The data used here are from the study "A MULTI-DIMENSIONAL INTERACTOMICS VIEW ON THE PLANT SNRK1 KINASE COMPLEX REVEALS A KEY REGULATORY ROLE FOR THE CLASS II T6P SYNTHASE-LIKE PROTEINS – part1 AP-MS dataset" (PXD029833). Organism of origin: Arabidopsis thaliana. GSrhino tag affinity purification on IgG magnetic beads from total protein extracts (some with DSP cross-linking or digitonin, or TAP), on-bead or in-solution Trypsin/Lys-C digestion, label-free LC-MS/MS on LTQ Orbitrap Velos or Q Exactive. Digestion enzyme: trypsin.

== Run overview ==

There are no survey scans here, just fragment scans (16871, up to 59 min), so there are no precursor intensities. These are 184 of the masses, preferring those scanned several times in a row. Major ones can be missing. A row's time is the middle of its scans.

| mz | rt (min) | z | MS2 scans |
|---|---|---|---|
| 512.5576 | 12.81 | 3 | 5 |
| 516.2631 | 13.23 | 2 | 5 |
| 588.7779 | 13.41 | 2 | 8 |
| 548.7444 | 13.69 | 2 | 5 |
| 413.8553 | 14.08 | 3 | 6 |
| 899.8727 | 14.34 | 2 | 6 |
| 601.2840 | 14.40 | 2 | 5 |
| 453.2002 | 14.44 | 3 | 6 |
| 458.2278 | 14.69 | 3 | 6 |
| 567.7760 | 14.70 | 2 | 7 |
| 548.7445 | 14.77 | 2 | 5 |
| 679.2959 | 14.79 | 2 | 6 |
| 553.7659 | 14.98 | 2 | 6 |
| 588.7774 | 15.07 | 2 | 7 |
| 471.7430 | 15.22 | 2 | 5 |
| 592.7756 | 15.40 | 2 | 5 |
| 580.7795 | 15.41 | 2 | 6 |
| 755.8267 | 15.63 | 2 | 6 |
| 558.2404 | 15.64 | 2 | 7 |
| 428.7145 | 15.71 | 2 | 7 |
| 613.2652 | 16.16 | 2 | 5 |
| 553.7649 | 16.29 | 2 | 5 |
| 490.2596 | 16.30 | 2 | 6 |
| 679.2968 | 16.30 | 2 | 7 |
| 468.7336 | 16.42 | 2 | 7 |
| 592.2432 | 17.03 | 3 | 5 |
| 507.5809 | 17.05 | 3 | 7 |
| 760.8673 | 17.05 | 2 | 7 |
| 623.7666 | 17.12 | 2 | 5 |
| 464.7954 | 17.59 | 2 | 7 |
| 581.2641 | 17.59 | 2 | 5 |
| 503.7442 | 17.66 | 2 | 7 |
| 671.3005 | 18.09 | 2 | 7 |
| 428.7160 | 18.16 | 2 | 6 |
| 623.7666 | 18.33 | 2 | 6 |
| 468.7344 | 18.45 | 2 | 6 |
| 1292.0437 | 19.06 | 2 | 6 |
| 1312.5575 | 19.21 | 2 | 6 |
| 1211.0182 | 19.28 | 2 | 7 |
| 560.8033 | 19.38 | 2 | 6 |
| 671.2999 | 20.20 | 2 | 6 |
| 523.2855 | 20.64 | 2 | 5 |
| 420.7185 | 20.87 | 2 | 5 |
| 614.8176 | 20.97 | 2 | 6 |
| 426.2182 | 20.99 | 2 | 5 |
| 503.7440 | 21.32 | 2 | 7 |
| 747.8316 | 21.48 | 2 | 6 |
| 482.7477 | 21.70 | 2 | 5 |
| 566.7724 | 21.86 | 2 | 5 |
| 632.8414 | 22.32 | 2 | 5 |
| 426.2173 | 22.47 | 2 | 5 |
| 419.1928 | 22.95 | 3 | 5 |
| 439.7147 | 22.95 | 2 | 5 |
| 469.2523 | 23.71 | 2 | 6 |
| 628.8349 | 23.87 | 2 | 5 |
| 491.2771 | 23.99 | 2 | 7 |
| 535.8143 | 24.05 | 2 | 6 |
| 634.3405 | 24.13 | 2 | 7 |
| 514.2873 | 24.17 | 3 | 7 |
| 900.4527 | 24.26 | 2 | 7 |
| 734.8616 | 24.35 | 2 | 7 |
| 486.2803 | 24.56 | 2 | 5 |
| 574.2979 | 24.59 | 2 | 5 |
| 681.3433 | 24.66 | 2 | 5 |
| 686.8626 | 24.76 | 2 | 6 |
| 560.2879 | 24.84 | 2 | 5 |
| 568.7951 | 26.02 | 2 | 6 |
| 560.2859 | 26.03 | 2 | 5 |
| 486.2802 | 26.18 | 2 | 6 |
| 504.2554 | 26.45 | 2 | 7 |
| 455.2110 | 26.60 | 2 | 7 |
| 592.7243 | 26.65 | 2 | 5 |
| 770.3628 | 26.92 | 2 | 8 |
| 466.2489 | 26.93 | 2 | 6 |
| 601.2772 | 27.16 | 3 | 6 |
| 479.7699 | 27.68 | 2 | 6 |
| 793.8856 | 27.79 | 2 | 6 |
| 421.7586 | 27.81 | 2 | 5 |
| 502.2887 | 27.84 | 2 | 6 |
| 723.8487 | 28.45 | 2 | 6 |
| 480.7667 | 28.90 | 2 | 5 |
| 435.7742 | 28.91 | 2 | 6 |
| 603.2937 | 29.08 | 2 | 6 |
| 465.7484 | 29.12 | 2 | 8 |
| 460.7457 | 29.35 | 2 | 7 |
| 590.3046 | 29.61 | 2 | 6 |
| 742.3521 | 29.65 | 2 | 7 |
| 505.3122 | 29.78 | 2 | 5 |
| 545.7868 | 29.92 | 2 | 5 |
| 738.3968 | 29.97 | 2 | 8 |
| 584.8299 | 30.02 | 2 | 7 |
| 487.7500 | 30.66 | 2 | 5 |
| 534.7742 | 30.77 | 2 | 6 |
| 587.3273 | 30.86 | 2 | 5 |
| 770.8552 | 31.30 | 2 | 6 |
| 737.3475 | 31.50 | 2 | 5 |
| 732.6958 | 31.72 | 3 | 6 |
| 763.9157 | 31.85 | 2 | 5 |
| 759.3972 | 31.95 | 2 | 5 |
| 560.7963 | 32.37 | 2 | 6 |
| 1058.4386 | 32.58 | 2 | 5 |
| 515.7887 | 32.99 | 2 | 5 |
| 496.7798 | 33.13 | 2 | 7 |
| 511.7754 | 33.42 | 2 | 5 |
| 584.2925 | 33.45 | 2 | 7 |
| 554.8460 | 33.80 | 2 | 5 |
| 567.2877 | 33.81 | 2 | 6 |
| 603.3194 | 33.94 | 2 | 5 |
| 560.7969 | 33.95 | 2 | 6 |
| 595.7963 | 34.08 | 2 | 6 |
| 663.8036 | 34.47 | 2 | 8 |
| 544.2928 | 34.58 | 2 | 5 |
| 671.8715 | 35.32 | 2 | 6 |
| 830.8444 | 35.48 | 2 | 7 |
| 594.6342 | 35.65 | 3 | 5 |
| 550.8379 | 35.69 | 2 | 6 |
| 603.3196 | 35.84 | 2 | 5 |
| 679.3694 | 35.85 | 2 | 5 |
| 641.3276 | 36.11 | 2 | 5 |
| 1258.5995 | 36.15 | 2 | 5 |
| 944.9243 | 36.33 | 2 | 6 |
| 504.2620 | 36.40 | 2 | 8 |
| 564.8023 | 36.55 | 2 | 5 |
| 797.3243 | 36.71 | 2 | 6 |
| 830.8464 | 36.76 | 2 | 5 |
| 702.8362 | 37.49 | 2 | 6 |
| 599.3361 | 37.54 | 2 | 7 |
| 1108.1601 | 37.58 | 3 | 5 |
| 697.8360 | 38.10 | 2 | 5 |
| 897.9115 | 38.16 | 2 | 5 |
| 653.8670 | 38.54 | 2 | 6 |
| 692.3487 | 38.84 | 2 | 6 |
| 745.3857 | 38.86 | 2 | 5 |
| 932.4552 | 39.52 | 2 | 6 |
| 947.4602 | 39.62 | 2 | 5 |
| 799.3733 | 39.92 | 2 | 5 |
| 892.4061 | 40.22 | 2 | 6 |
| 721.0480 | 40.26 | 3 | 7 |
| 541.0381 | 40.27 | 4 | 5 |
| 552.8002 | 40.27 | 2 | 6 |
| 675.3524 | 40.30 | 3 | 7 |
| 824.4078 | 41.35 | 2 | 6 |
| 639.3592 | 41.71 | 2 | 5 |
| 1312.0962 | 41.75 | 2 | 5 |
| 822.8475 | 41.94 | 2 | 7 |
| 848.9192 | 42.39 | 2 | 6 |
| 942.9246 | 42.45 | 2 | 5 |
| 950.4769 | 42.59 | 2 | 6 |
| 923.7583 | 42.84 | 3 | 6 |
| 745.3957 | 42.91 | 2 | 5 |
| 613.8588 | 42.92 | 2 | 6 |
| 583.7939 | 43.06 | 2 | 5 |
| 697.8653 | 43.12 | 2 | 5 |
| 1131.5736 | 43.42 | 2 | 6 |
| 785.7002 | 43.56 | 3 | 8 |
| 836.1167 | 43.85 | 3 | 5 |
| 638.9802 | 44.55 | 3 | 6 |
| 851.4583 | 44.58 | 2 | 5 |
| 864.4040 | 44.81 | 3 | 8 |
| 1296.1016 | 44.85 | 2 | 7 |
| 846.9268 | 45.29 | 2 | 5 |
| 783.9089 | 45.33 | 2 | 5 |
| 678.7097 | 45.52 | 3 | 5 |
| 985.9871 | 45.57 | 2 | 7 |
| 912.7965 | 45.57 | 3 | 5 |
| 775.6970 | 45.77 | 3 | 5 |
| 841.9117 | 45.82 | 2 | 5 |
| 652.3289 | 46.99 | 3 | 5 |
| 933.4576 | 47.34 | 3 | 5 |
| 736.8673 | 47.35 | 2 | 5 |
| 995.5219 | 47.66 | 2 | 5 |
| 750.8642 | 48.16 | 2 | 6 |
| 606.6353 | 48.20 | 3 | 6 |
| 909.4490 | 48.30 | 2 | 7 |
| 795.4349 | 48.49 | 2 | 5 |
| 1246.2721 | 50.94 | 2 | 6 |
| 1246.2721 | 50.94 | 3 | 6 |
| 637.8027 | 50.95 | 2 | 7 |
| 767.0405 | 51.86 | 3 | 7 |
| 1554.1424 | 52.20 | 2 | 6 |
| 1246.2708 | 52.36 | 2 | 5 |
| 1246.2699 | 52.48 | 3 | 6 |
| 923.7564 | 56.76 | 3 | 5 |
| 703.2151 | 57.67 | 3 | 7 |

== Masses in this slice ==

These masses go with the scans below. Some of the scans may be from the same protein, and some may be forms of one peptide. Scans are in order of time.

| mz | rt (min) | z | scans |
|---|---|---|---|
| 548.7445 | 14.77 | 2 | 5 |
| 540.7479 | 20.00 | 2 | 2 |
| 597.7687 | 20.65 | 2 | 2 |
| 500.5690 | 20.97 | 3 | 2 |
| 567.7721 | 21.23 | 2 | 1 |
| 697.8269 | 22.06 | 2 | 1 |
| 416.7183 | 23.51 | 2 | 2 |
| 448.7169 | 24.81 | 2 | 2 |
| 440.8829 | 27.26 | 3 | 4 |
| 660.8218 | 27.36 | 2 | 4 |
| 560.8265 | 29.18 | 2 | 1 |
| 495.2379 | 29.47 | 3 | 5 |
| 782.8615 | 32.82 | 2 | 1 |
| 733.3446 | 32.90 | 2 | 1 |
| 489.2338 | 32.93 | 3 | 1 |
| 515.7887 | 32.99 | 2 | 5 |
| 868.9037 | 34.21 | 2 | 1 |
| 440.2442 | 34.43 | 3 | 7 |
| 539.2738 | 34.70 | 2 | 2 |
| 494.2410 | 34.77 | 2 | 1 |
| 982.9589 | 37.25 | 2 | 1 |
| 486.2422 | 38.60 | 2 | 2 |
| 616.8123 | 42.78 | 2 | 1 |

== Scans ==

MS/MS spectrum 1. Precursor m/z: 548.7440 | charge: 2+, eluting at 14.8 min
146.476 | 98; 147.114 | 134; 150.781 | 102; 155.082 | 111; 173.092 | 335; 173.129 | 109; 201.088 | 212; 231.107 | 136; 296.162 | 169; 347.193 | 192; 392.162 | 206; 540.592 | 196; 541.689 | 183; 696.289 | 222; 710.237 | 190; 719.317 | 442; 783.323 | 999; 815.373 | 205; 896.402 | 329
Suggested sequence: EALSM(ox)SDAEK
Match confidence: secure, 99%
Protein: Probable alpha,alpha-trehalose-phosphate synthase [UDP-forming] 7 (TPS7, Q9LMI0)
Assigned peaks:
147.114	y1
173.092	a2
201.088	b2
296.162	b3-18
347.193	y3
392.162	y7(2+)
696.289	y6
783.323	y7
896.402	y8

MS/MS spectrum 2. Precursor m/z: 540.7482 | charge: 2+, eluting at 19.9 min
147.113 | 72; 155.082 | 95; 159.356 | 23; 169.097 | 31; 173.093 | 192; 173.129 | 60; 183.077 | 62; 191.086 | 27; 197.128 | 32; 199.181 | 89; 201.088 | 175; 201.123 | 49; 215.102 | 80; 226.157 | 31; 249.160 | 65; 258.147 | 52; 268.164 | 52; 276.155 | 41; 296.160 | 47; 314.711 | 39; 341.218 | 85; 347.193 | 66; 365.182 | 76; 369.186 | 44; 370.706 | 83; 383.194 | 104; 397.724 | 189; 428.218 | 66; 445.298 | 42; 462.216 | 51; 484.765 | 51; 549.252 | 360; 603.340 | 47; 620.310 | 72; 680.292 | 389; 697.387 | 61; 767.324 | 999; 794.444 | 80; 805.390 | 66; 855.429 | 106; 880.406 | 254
Against scan 1, this peptide measures about 15.99 Da lighter. Recurring here: that scan's b2, y1 and y3. Moved by the same mass: that scan's y6 to 680.292, y7 to 767.324, y8 to 880.406.
Suggested sequence: EALSMSDAEK
Match confidence: secure, 99%
Protein: Probable alpha,alpha-trehalose-phosphate synthase [UDP-forming] 7 (TPS7, Q9LMI0)
Assigned peaks:
147.113	y1
173.093	a2
173.129	internal LS-28
183.077	b2-18
201.088	b2
201.123	internal LS
258.147	y2-18
276.155	y2
296.160	b3-18
347.193	y3
383.194	b4-18
462.216	y4
549.252	y5
680.292	y6
767.324	y7
880.406	y8

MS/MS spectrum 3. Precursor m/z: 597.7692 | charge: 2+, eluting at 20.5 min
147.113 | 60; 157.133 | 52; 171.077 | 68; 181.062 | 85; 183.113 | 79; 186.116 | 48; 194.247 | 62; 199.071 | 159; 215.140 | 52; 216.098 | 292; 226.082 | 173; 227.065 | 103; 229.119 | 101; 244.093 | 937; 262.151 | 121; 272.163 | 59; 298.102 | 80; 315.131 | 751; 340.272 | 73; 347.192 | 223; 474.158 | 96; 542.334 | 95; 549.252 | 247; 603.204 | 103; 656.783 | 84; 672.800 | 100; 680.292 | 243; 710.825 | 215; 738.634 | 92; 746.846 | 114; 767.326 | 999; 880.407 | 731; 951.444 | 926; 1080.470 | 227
Compared with scan 2, this peptide measures about 114.04 Da heavier. The peaks in common include that scan's y1, y3, y5, y6, y7 and y8. Shifted by that mass: scan 2's b2 to 315.131 (b3 here).
Suggested sequence: NEALSMSDAEK
Match confidence: secure, 99%
Protein: Probable alpha,alpha-trehalose-phosphate synthase [UDP-forming] 7 (TPS7, Q9LMI0)
Assigned peaks:
147.113	y1
216.098	a2
226.082	b2-18
227.065	b2-17
244.093	b2
298.102	b3-17
315.131	b3
347.192	y3
549.252	y5
680.292	y6
767.326	y7
880.407	y8
951.444	y9

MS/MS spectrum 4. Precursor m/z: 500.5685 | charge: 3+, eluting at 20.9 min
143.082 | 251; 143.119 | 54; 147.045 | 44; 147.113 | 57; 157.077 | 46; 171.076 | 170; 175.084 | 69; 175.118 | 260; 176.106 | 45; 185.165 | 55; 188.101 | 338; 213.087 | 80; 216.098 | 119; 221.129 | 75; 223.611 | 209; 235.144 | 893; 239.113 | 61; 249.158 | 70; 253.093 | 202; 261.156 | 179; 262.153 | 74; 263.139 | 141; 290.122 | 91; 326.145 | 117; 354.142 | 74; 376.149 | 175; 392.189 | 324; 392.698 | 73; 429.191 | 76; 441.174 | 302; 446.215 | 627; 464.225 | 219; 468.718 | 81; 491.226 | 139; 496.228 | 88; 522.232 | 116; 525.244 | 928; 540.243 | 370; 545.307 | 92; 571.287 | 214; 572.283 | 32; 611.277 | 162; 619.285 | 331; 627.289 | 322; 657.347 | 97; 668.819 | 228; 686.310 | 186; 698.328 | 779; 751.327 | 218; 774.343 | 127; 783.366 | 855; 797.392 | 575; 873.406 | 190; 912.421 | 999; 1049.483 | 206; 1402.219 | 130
Suggested sequence: YVSTHDVAYW(ox)SR
Match confidence: probable, 90%
Protein: Probable alpha,alpha-trehalose-phosphate synthase [UDP-forming] 7 (TPS7, Q9LMI0)
Assigned peaks:
175.118	y1
223.611	y3-18(2+)
235.144	a2
239.113	internal TH
253.093	internal HD
262.153	y2
263.139	b2
326.145	internal STH
354.142	internal THD
441.174	internal STHD
446.215	y3-18
464.225	y3
525.244	y8(2+)
619.285	y10(2+)
627.289	y4
668.819	y11(2+)
698.328	y5
797.392	y6
873.406	b8
912.421	y7
1049.483	y8

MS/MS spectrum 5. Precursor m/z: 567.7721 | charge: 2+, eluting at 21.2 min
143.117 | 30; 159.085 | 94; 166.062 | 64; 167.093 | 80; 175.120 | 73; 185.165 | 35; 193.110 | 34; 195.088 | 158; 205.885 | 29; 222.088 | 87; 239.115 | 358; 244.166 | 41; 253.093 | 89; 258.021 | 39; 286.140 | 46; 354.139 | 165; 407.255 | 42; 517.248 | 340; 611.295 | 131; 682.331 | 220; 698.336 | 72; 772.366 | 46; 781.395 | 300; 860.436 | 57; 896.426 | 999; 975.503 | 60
Suggested sequence: THDVAYWSR
Match confidence: secure, 99%
Protein: Probable alpha,alpha-trehalose-phosphate synthase [UDP-forming] 7 (TPS7, Q9LMI0)
Assigned peaks:
175.120	y1
239.115	b2
253.093	internal HD
286.140	internal DVA
354.139	b3
517.248	y8(2+)
611.295	y4
682.331	y5
781.395	y6
896.426	y7

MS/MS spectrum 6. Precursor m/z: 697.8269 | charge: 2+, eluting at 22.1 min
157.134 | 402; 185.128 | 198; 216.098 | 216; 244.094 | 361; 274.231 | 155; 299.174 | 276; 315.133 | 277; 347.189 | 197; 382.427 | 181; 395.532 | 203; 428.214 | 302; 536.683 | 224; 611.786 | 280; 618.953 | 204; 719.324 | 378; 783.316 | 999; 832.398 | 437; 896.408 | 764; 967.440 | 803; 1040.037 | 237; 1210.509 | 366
Relative to scan 1, the neutral mass is about 298.17 Da heavier. Recurring here: scan 1's y3, y7 and y8.
Suggested sequence: ALNEALSM(ox)SDAEK
Match confidence: secure, 99%
Protein: Probable alpha,alpha-trehalose-phosphate synthase [UDP-forming] 7 (TPS7, Q9LMI0)
Assigned peaks:
157.134	a2
185.128	b2
216.098	internal NE-28
244.094	internal NE
299.174	b3
347.189	y3
428.214	b4
719.324	y7-64
783.316	y7
832.398	y8-64
896.408	y8
967.440	y9
1210.509	y11

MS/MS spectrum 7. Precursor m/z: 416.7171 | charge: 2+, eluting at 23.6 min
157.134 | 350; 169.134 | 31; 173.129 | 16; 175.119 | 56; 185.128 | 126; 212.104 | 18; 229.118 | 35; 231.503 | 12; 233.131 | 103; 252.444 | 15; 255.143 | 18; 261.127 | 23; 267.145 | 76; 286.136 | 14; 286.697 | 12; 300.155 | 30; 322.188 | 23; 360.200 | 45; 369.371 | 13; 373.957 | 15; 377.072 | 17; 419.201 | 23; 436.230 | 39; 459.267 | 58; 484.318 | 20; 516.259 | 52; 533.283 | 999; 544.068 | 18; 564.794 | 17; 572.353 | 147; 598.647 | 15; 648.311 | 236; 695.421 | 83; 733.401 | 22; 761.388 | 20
Suggested sequence: ALDPNFR
Match confidence: secure, 99%
Protein: Probable alpha,alpha-trehalose-phosphate synthase [UDP-forming] 7 (TPS7, Q9LMI0) (or a close relative)
Assigned peaks:
157.134	a2
175.119	y1
185.128	b2
212.104	internal PN
229.118	internal LD
267.145	y4(2+)
300.155	b3
322.188	y2
419.201	y3-17
436.230	y3
516.259	y4-17
533.283	y4
648.311	y5
761.388	y6

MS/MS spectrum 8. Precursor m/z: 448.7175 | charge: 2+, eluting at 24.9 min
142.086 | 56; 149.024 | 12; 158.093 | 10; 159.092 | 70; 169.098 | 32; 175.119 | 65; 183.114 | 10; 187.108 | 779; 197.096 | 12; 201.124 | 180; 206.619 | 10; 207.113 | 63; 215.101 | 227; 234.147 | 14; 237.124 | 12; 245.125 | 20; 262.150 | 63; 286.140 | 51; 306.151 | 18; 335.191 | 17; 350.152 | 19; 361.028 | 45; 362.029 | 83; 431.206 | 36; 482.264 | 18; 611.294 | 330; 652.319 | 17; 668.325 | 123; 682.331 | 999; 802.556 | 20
Relative to scan 5, this peptide measures about 238.11 Da lighter. Shared peaks include scan 5's y1, y4 and y5.
Suggested sequence: DVAYWSR
Match confidence: probable, 90%
Protein: Probable alpha,alpha-trehalose-phosphate synthase [UDP-forming] 7 (TPS7, Q9LMI0)
Assigned peaks:
158.093	y1-17
159.092	immonium W
175.119	y1
187.108	a2
215.101	b2
245.125	y2-17
262.150	y2
286.140	b3
306.151	y4(2+)
350.152	internal YW
431.206	y3-17
611.294	y4
682.331	y5

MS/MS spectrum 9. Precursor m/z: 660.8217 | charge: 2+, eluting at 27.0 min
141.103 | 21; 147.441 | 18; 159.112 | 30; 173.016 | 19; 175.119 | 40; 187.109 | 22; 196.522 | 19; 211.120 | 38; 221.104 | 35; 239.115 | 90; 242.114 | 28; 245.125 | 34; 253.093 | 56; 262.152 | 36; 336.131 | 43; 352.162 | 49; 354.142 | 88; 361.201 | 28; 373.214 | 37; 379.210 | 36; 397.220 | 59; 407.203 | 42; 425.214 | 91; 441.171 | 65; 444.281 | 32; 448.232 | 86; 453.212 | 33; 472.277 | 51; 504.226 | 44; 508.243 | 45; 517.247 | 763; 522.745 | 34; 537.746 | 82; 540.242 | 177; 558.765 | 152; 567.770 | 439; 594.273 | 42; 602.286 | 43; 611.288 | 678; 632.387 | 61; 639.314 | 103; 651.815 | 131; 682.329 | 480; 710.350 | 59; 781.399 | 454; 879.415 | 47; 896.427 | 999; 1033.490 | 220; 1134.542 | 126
Relative to scan 5, this peptide measures about 186.10 Da heavier. Shared peaks include scan 5's y1, y4, y5, y6, y7 and y8(2+). Moved by the same mass: scan 5's b2 to 425.214 (b4 here), b3 to 540.242 (b5 here).
Suggested sequence: VSTHDVAYWSR
Match confidence: secure, 99%
Protein: Probable alpha,alpha-trehalose-phosphate synthase [UDP-forming] 7 (TPS7, Q9LMI0)
Assigned peaks:
159.112	a2
175.119	y1
187.109	b2
211.120	internal TH-28
221.104	internal TH-18
239.115	internal TH
245.125	y2-17
253.093	internal HD
262.152	y2
336.131	internal THD-18
352.162	internal HDV
354.142	internal THD
397.220	a4
407.203	b4-18
425.214	b4
441.171	internal STHD
448.232	y3
453.212	internal THDV
508.243	y8-18(2+)
517.247	y8(2+)
540.242	b5
558.765	y9-18(2+)
567.770	y9(2+)
594.273	y4-17
602.286	y10-18(2+)
611.288	y4
639.314	b6
651.815	p-18(2+)
682.329	y5
710.350	b7
781.399	y6
896.427	y7
1033.490	y8
1134.542	y9

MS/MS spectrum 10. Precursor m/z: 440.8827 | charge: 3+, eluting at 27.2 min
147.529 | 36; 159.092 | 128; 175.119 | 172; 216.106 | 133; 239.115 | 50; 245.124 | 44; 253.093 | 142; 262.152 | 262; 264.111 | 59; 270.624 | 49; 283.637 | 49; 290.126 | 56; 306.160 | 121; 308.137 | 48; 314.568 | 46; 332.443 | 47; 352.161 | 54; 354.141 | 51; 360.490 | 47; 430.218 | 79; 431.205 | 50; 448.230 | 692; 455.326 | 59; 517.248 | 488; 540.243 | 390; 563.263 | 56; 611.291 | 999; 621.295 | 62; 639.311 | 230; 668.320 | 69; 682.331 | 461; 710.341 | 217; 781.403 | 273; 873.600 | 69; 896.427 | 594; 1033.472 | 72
The same neutral mass as scan 9, at another charge and at about the same time. Recurring here: scan 9's y2, y3, y4, y5, y6, y7, y8 and y8(2+).
Suggested sequence: VSTHDVAYWSR
Match confidence: secure, 99%
Protein: Probable alpha,alpha-trehalose-phosphate synthase [UDP-forming] 7 (TPS7, Q9LMI0)
Assigned peaks:
159.092	immonium W
175.119	y1
216.106	y3-17(2+)
239.115	internal TH
245.124	y2-17
253.093	internal HD
262.152	y2
270.624	b5(2+)
352.161	internal HDV
354.141	internal THD
430.218	y3-18
431.205	y3-17
448.230	y3
517.248	y8(2+)
540.243	b5
611.291	y4
621.295	b6-18
639.311	b6
682.331	y5
710.341	b7
781.403	y6
896.427	y7
1033.472	y8

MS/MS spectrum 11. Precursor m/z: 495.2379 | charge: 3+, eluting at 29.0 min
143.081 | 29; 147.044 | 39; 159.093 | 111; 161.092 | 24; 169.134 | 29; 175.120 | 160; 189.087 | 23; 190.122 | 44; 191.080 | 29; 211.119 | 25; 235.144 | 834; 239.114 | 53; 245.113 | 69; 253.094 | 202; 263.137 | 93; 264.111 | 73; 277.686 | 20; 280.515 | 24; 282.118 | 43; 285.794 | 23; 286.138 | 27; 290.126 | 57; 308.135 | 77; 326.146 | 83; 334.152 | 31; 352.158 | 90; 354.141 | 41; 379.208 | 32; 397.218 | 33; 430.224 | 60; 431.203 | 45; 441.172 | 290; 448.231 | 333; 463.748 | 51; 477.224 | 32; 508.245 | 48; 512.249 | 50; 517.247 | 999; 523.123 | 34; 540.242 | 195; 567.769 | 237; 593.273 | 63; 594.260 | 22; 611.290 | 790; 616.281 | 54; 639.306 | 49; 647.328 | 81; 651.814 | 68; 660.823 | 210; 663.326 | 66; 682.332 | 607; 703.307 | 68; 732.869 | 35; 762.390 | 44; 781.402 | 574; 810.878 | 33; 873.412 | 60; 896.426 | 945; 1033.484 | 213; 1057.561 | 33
Relative to scan 4, this peptide measures about 15.99 Da lighter. Shared peaks include that scan's b2, b8 and y1. Moved by the same mass: scan 4's y3 to 448.231, y4 to 611.290, y5 to 682.332, y6 to 781.402, y7 to 896.426.
Suggested sequence: YVSTHDVAYWSR
Match confidence: secure, 99%
Protein: Probable alpha,alpha-trehalose-phosphate synthase [UDP-forming] 7 (TPS7, Q9LMI0)
Assigned peaks:
159.093	immonium W
161.092	internal ST-28
175.120	y1
189.087	internal ST
211.119	internal TH-28
235.144	a2
239.114	internal TH
253.094	internal HD
263.137	b2
286.138	internal DVA
308.135	internal STH-18
326.146	internal STH
352.158	b6(2+)
354.141	internal THD
430.224	y3-18
431.203	y3-17
441.172	internal STHD
448.231	y3
508.245	y8-18(2+)
517.247	y8(2+)
567.769	y9(2+)
594.260	y4-17
611.290	y4
651.814	y11-18(2+)
660.823	y11(2+)
682.332	y5
703.307	b6
781.402	y6
873.412	b8
896.426	y7
1033.484	y8

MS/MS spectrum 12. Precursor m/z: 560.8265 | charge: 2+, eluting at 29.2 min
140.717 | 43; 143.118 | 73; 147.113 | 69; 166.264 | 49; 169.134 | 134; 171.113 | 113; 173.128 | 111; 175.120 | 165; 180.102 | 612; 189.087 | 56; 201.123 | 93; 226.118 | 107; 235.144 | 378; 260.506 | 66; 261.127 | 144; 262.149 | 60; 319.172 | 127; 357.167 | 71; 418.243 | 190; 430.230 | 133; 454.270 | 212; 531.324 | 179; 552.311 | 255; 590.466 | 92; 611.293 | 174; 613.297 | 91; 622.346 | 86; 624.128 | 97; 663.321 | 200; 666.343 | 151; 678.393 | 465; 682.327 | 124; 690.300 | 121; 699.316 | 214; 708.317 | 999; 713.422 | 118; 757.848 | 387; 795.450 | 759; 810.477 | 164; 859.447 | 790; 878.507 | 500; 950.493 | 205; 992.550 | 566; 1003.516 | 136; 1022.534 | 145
Suggested sequence: KNSIFIVSGR
Match confidence: secure, 99%
Protein: Probable alpha,alpha-trehalose-phosphate synthase [UDP-forming] 7 (TPS7, Q9LMI0)
Assigned peaks:
175.120	y1
226.118	b2-17
319.172	y3
418.243	y4
531.324	y5
552.311	p-17(2+)
678.393	y6
878.507	y8
992.550	y9

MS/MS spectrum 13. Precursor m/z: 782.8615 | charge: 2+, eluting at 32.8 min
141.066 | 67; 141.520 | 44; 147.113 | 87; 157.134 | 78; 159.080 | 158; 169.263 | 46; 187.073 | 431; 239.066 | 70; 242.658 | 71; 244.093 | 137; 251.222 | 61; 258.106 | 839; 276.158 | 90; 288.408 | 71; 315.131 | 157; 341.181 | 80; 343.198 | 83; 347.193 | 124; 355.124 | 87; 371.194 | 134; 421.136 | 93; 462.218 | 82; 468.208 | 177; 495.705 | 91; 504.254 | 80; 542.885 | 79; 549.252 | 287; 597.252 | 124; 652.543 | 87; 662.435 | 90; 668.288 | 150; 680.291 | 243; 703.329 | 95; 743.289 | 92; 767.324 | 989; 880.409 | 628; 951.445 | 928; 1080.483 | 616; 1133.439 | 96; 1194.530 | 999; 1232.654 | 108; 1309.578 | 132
Against scan 3, this peptide measures about 370.18 Da heavier. Shared peaks include scan 3's y1, y3, y5, y6, y7, y8 and y9.
Suggested sequence: GEALNEALSMSDAEK
Match confidence: secure, 99%
Protein: Probable alpha,alpha-trehalose-phosphate synthase [UDP-forming] 7 (TPS7, Q9LMI0)
Assigned peaks:
147.113	y1
187.073	b2
244.093	internal NE
258.106	b3
276.158	y2
315.131	internal NEA
343.198	a4
347.193	y3
371.194	b4
421.136	internal SMSD
462.218	y4
468.208	b5-17
549.252	y5
597.252	b6-17
668.288	b7-17
680.291	y6
767.324	y7
880.409	y8
951.445	y9
1080.483	y10
1194.530	y11

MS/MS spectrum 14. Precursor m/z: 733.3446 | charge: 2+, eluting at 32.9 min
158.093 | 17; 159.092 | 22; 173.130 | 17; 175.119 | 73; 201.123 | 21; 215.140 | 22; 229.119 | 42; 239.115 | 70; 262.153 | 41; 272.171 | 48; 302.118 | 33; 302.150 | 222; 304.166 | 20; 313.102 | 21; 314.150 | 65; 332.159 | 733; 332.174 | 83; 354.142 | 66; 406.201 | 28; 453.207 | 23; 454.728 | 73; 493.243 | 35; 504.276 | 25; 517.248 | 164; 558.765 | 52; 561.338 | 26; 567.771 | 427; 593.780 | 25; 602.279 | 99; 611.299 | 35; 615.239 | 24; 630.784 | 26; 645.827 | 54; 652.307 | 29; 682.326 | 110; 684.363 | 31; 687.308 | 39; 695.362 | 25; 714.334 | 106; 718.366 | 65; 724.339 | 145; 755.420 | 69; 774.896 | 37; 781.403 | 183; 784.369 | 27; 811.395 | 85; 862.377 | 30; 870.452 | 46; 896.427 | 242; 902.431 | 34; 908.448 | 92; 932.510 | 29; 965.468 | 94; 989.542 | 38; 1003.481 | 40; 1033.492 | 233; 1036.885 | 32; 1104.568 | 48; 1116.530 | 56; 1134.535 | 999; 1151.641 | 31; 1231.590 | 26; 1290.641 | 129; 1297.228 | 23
Compared with scan 11, the neutral mass is about 18.02 Da lighter. The peaks in common include scan 11's y1, y4, y5, y6, y7, y8, y8(2+) and y9(2+).
Suggested sequence: YVS(-h2o)THDVAYWSR
Match confidence: uncertain, 55%
Other contenders: YVST(-h2o)HDVAYWSR (outside chance, 30%)
Positional isomers that this scan does not fully resolve.
Protein: Probable alpha,alpha-trehalose-phosphate synthase [UDP-forming] 7 (TPS7, Q9LMI0)
Assigned peaks (first sequence):
158.093	y1-17
159.092	immonium W
175.119	y1
239.115	internal TH
262.153	y2
304.166	a3
314.150	b3-18
332.159	b3
354.142	internal THD
453.207	internal THDV
517.248	y8(2+)
558.765	y9-18(2+)
567.771	y9(2+)
593.780	b10-18(2+)
602.279	y10(2+)
611.299	y4
682.326	y5
724.339	p-18(2+)
781.403	y6
784.369	b7
896.427	y7
1033.492	y8
1116.530	y9-18
1134.535	y9

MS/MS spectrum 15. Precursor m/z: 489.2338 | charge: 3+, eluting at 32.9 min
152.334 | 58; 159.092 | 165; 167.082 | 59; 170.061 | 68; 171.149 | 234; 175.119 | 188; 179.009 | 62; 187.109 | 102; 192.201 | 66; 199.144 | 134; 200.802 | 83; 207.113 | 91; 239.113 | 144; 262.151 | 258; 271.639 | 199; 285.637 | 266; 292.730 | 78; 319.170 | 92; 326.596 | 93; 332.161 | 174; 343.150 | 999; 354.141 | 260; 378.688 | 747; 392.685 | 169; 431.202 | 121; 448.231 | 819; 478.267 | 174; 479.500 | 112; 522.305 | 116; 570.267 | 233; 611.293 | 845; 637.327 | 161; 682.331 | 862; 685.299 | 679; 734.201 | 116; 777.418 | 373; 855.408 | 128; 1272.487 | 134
Suggested sequence: YVSTHD(-h2o)VAYWSR
Match confidence: uncertain, 40%
Other contenders: YVS(-h2o)THDVAYWSR (outside chance, 35%); YVST(-h2o)HDVAYWSR (outside chance, 10%)
Positional isomers that this scan does not fully resolve.
Protein: Probable alpha,alpha-trehalose-phosphate synthase [UDP-forming] 7 (TPS7, Q9LMI0)
Assigned peaks (first sequence):
159.092	immonium W
175.119	y1
187.109	internal VS
239.113	internal TH
262.151	y2
285.637	b5-18(2+)
332.161	b3-18
343.150	b6(2+)
392.685	b7(2+)
431.202	y3-17
448.231	y3
570.267	b5-18
611.293	y4
682.331	y5
685.299	b6
855.408	b8

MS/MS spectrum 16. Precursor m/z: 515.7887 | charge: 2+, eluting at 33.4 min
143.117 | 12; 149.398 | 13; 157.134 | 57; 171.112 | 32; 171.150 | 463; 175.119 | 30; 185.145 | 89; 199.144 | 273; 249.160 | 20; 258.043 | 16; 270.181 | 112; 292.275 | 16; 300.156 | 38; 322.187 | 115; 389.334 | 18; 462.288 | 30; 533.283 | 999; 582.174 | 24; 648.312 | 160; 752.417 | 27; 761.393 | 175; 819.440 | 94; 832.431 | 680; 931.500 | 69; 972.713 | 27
Compared with scan 7, this peptide measures about 198.14 Da heavier. Shared peaks include scan 7's y1, y2, y4, y5 and y6.
Suggested sequence: VVALDPNFR
Match confidence: secure, 99%
Protein: Probable alpha,alpha-trehalose-phosphate synthase [UDP-forming] 7 (TPS7, Q9LMI0) (or a close relative)
Assigned peaks:
143.117	internal VA-28
171.112	internal VA
171.150	a2
175.119	y1
199.144	b2
270.181	b3
300.156	internal ALD
322.187	y2
533.283	y4
648.312	y5
761.393	y6
832.431	y7
931.500	y8

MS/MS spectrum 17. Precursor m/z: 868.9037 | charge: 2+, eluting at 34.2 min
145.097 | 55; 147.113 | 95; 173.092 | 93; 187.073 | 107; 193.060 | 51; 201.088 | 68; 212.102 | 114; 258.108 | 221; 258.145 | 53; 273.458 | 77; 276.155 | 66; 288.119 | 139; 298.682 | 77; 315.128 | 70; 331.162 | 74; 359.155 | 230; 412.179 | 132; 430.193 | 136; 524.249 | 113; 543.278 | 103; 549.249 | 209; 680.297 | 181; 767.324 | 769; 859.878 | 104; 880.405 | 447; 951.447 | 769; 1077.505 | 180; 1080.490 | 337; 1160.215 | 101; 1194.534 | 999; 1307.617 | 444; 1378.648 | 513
Compared with scan 13, this peptide measures about 172.08 Da heavier. Shared peaks include that scan's y2, y5, y6, y7, y8, y9, y10 and y11. Shifted by that mass: that scan's b2 to 359.155 (b4 here), b3 to 430.193 (b5 here), b4 to 543.278 (b6 here).
Suggested sequence: ATGEALNEALSMSDAEK
Match confidence: secure, 99%
Protein: Probable alpha,alpha-trehalose-phosphate synthase [UDP-forming] 7 (TPS7, Q9LMI0)
Assigned peaks:
145.097	a2
147.113	y1
173.092	b2
187.073	internal GE
201.088	internal EA
212.102	b3-18
258.108	internal GEA
258.145	y2-18
276.155	y2
288.119	internal TGE
315.128	internal NEA
331.162	a4
359.155	b4
412.179	b5-18
430.193	b5
543.278	b6
549.249	y5
680.297	y6
767.324	y7
880.405	y8
951.447	y9
1080.490	y10
1194.534	y11
1307.617	y12
1378.648	y13

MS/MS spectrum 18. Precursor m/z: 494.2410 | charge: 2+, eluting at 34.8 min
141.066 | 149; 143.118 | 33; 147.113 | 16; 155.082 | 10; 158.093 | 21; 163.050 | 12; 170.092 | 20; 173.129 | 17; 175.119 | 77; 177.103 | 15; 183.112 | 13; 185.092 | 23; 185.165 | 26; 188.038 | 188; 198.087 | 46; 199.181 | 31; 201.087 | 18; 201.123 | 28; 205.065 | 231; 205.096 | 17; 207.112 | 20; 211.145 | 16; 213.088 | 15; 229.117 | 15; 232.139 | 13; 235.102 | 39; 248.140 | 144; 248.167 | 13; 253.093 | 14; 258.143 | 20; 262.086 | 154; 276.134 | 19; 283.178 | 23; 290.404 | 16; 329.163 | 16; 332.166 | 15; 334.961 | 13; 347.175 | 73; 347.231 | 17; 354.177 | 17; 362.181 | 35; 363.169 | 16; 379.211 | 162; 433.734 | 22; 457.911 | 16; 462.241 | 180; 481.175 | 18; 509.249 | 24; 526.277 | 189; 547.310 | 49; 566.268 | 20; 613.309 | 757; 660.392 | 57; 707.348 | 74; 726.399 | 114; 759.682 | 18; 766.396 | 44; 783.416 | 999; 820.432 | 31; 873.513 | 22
Suggested sequence: GM(ox)GISFGFR
Match confidence: secure, 99%
Protein: Probable alpha,alpha-trehalose-phosphate synthase [UDP-forming] 7 (TPS7, Q9LMI0)
Assigned peaks:
141.066	b2-64
158.093	y1-17
173.129	internal IS-28
175.119	y1
177.103	internal FG-28
183.112	internal IS-18
198.087	b3-64
201.123	internal IS
205.065	b2
205.096	internal FG
258.143	internal GIS
262.086	b3
362.181	y3-17
379.211	y3
462.241	p-64(2+)
509.249	y4-17
526.277	y4
613.309	y5
726.399	y6
766.396	y7-17
783.416	y7

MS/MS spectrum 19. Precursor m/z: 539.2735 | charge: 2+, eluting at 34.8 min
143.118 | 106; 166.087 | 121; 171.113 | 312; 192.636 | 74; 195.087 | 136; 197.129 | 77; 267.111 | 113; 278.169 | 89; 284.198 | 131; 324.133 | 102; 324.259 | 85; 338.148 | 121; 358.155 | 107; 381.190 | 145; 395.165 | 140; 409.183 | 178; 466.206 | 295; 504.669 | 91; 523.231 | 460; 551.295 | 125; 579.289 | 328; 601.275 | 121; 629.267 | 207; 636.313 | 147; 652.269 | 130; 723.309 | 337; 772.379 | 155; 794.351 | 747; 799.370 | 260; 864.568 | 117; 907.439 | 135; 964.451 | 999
Suggested sequence: IGIAAEHGYF
Match confidence: outside chance, 35%
Other contenders: LGIAAEHGYF (outside chance, 30%); LGLAAEHGYF (outside chance, 30%)
Leucine and isoleucine cannot be told apart here.
Protein: Probable alpha,alpha-trehalose-phosphate synthase [UDP-forming] 7 (TPS7, Q9LMI0) (or a close relative)
Assigned peaks (first sequence):
143.118	a2
166.087	y1
171.113	b2
195.087	internal HG
267.111	internal EH
284.198	b3
324.133	internal EHG
338.148	internal AEH
395.165	internal AEHG
409.183	internal AAEH
523.231	y4
652.269	y5
723.309	y6
794.351	y7
907.439	y8
964.451	y9

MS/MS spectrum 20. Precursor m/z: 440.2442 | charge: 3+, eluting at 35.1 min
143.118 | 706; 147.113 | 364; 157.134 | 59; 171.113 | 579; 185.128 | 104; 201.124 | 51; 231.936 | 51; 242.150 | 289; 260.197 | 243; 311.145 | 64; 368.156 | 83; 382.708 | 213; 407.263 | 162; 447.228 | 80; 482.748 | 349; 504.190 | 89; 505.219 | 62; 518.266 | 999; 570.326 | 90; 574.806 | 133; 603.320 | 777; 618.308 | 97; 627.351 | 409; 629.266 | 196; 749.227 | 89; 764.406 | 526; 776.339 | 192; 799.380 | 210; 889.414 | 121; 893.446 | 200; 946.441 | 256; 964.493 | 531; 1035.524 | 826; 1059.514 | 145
Suggested sequence: IGIAAEHGYFLK
Match confidence: secure, 99%
Protein: Probable alpha,alpha-trehalose-phosphate synthase [UDP-forming] 7 (TPS7, Q9LMI0)
Assigned peaks:
143.118	a2
147.113	y1
157.134	internal IA-28
171.113	b2
185.128	internal IA
242.150	internal GIA
260.197	y2
382.708	y6(2+)
407.263	y3
447.228	y7(2+)
482.748	y8(2+)
505.219	internal HGYF
518.266	y9(2+)
570.326	y4
574.806	y10(2+)
603.320	y11(2+)
627.351	y5
764.406	y6
893.446	y7
964.493	y8
1035.524	y9
1059.514	b10

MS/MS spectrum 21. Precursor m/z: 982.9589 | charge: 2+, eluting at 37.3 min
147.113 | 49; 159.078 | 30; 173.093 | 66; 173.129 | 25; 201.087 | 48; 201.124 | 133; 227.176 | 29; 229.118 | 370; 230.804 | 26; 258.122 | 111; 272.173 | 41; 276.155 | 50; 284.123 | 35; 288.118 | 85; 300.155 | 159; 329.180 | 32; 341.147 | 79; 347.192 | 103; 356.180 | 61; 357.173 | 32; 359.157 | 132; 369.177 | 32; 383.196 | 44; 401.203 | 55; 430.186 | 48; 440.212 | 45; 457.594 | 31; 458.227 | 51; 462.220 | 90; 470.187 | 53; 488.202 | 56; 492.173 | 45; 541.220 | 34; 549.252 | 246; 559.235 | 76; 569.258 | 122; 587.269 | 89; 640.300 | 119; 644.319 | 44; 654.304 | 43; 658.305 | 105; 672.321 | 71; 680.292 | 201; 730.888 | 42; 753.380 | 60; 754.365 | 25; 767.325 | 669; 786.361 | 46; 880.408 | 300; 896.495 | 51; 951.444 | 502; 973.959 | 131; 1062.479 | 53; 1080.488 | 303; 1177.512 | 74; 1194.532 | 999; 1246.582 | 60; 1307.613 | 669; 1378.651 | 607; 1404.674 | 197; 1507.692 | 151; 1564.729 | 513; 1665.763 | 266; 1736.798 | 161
Compared with scan 17, the neutral mass is about 228.11 Da heavier. Shared peaks include that scan's y6, y7, y8, y9, y10, y11, y12 and y13. Shifted by that mass: scan 17's b2 to 401.203 (b4 here), b4 to 587.269 (b6 here), b5 to 658.305 (b7 here).
Suggested sequence: VEATGEALNEALSMSDAEK
Match confidence: secure, 99%
Protein: Probable alpha,alpha-trehalose-phosphate synthase [UDP-forming] 7 (TPS7, Q9LMI0)
Assigned peaks:
147.113	y1
173.093	internal AT
201.087	internal EA
201.124	a2
229.118	b2
276.155	y2
288.118	internal TGE
300.155	b3
329.180	y3-18
347.192	y3
359.157	internal EATG
383.196	b4-18
401.203	b4
440.212	b5-18
458.227	b5
462.220	y4
549.252	y5
569.258	b6-18
587.269	b6
640.300	b7-18
658.305	b7
680.292	y6
753.380	b8-18
767.325	y7
880.408	y8
951.444	y9
973.959	p-18(2+)
1062.479	y10-18
1080.488	y10
1177.512	y11-17
1194.532	y11
1307.613	y12
1378.651	y13
1507.692	y14
1564.729	y15
1665.763	y16
1736.798	y17

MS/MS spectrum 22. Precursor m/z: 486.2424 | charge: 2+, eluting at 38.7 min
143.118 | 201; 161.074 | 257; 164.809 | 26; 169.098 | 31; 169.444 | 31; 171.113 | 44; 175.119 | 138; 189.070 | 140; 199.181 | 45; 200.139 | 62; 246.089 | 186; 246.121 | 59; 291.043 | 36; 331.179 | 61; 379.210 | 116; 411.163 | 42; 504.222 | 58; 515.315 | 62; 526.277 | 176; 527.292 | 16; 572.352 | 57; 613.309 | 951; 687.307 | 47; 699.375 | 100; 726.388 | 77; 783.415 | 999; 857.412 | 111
Relative to scan 18, this peptide measures about 16.00 Da lighter. Recurring here: that scan's y1, y3, y4, y5, y6 and y7. Moved by the same mass: scan 18's b2 to 189.070, b3 to 246.089.
Suggested sequence: GMGISFGFR
Match confidence: secure, 99%
Protein: Probable alpha,alpha-trehalose-phosphate synthase [UDP-forming] 7 (TPS7, Q9LMI0)
Assigned peaks:
143.118	internal GI-28
161.074	a2
171.113	internal GI
175.119	y1
189.070	b2
246.089	b3
379.210	y3
526.277	y4
613.309	y5
726.388	y6
783.415	y7

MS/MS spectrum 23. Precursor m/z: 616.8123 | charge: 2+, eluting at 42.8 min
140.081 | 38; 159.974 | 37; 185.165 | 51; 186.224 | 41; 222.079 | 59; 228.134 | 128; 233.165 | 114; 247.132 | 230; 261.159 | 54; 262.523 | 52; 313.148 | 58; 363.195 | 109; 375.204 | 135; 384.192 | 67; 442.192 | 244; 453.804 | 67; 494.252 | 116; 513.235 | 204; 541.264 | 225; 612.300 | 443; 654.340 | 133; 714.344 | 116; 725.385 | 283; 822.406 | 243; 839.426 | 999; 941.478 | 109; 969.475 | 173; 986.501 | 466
Suggested sequence: APSQEVLNFLD
Match confidence: secure, 99%
Protein: Probable alpha,alpha-trehalose-phosphate synthase [UDP-forming] 7 (TPS7, Q9LMI0)
Assigned peaks:
228.134	a3
247.132	y2
375.204	internal LNF
384.192	b4
513.235	b5
541.264	internal PSQEV
612.300	b6
725.385	b7
822.406	b8-17
839.426	b8
969.475	b9-17
986.501	b9

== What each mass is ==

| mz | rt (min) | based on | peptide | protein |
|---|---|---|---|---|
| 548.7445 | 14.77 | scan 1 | EALSM(ox)SDAEK | TPS7 |
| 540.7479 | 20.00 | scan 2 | EALSMSDAEK | TPS7 |
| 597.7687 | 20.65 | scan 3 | NEALSMSDAEK | TPS7 |
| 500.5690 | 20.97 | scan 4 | YVSTHDVAYW(ox)SR | TPS7 |
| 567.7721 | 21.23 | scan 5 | THDVAYWSR | TPS7 |
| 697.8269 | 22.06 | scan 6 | ALNEALSM(ox)SDAEK | TPS7 |
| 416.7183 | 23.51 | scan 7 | ALDPNFR | TPS7 (or a close relative) |
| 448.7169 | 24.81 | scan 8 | DVAYWSR | TPS7 |
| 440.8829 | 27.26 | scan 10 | VSTHDVAYWSR | TPS7 |
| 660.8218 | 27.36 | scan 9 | VSTHDVAYWSR | TPS7 |
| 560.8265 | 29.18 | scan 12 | KNSIFIVSGR | TPS7 |
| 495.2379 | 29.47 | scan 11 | YVSTHDVAYWSR | TPS7 |
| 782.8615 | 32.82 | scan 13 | GEALNEALSMSDAEK | TPS7 |
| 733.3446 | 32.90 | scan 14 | YVS(-h2o)THDVAYWSR (site uncertain) | TPS7 |
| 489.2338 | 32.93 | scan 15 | YVSTHD(-h2o)VAYWSR (site uncertain) | TPS7 |
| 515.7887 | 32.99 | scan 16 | VVALDPNFR | TPS7 (or a close relative) |
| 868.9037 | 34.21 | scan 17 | ATGEALNEALSMSDAEK | TPS7 |
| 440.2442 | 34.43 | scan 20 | IGIAAEHGYFLK | TPS7 |
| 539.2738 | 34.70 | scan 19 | IGIAAEHGYF (I or L uncertain) | TPS7 (or a close relative) |
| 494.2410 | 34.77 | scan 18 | GM(ox)GISFGFR | TPS7 |
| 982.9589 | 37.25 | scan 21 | VEATGEALNEALSMSDAEK | TPS7 |
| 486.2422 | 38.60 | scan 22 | GMGISFGFR | TPS7 |
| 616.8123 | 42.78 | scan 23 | APSQEVLNFLD | TPS7 |

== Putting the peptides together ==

- Scans 1, 2, 3, 4, 5, 6, 7, 8, 9, 10, 11, 12, 13, 14, 15, 16, 17, 18, 19, 20, 21, 22 and 23: 17 peptides of Probable alpha,alpha-trehalose-phosphate synthase [UDP-forming] 7 (TPS7, Q9LMI0). These scans cover residues 493-511, 521-532, 552-569, 605-615, 622-631 and 646-657 of its 851 residues. 3 of the peptides could also come from a close relative.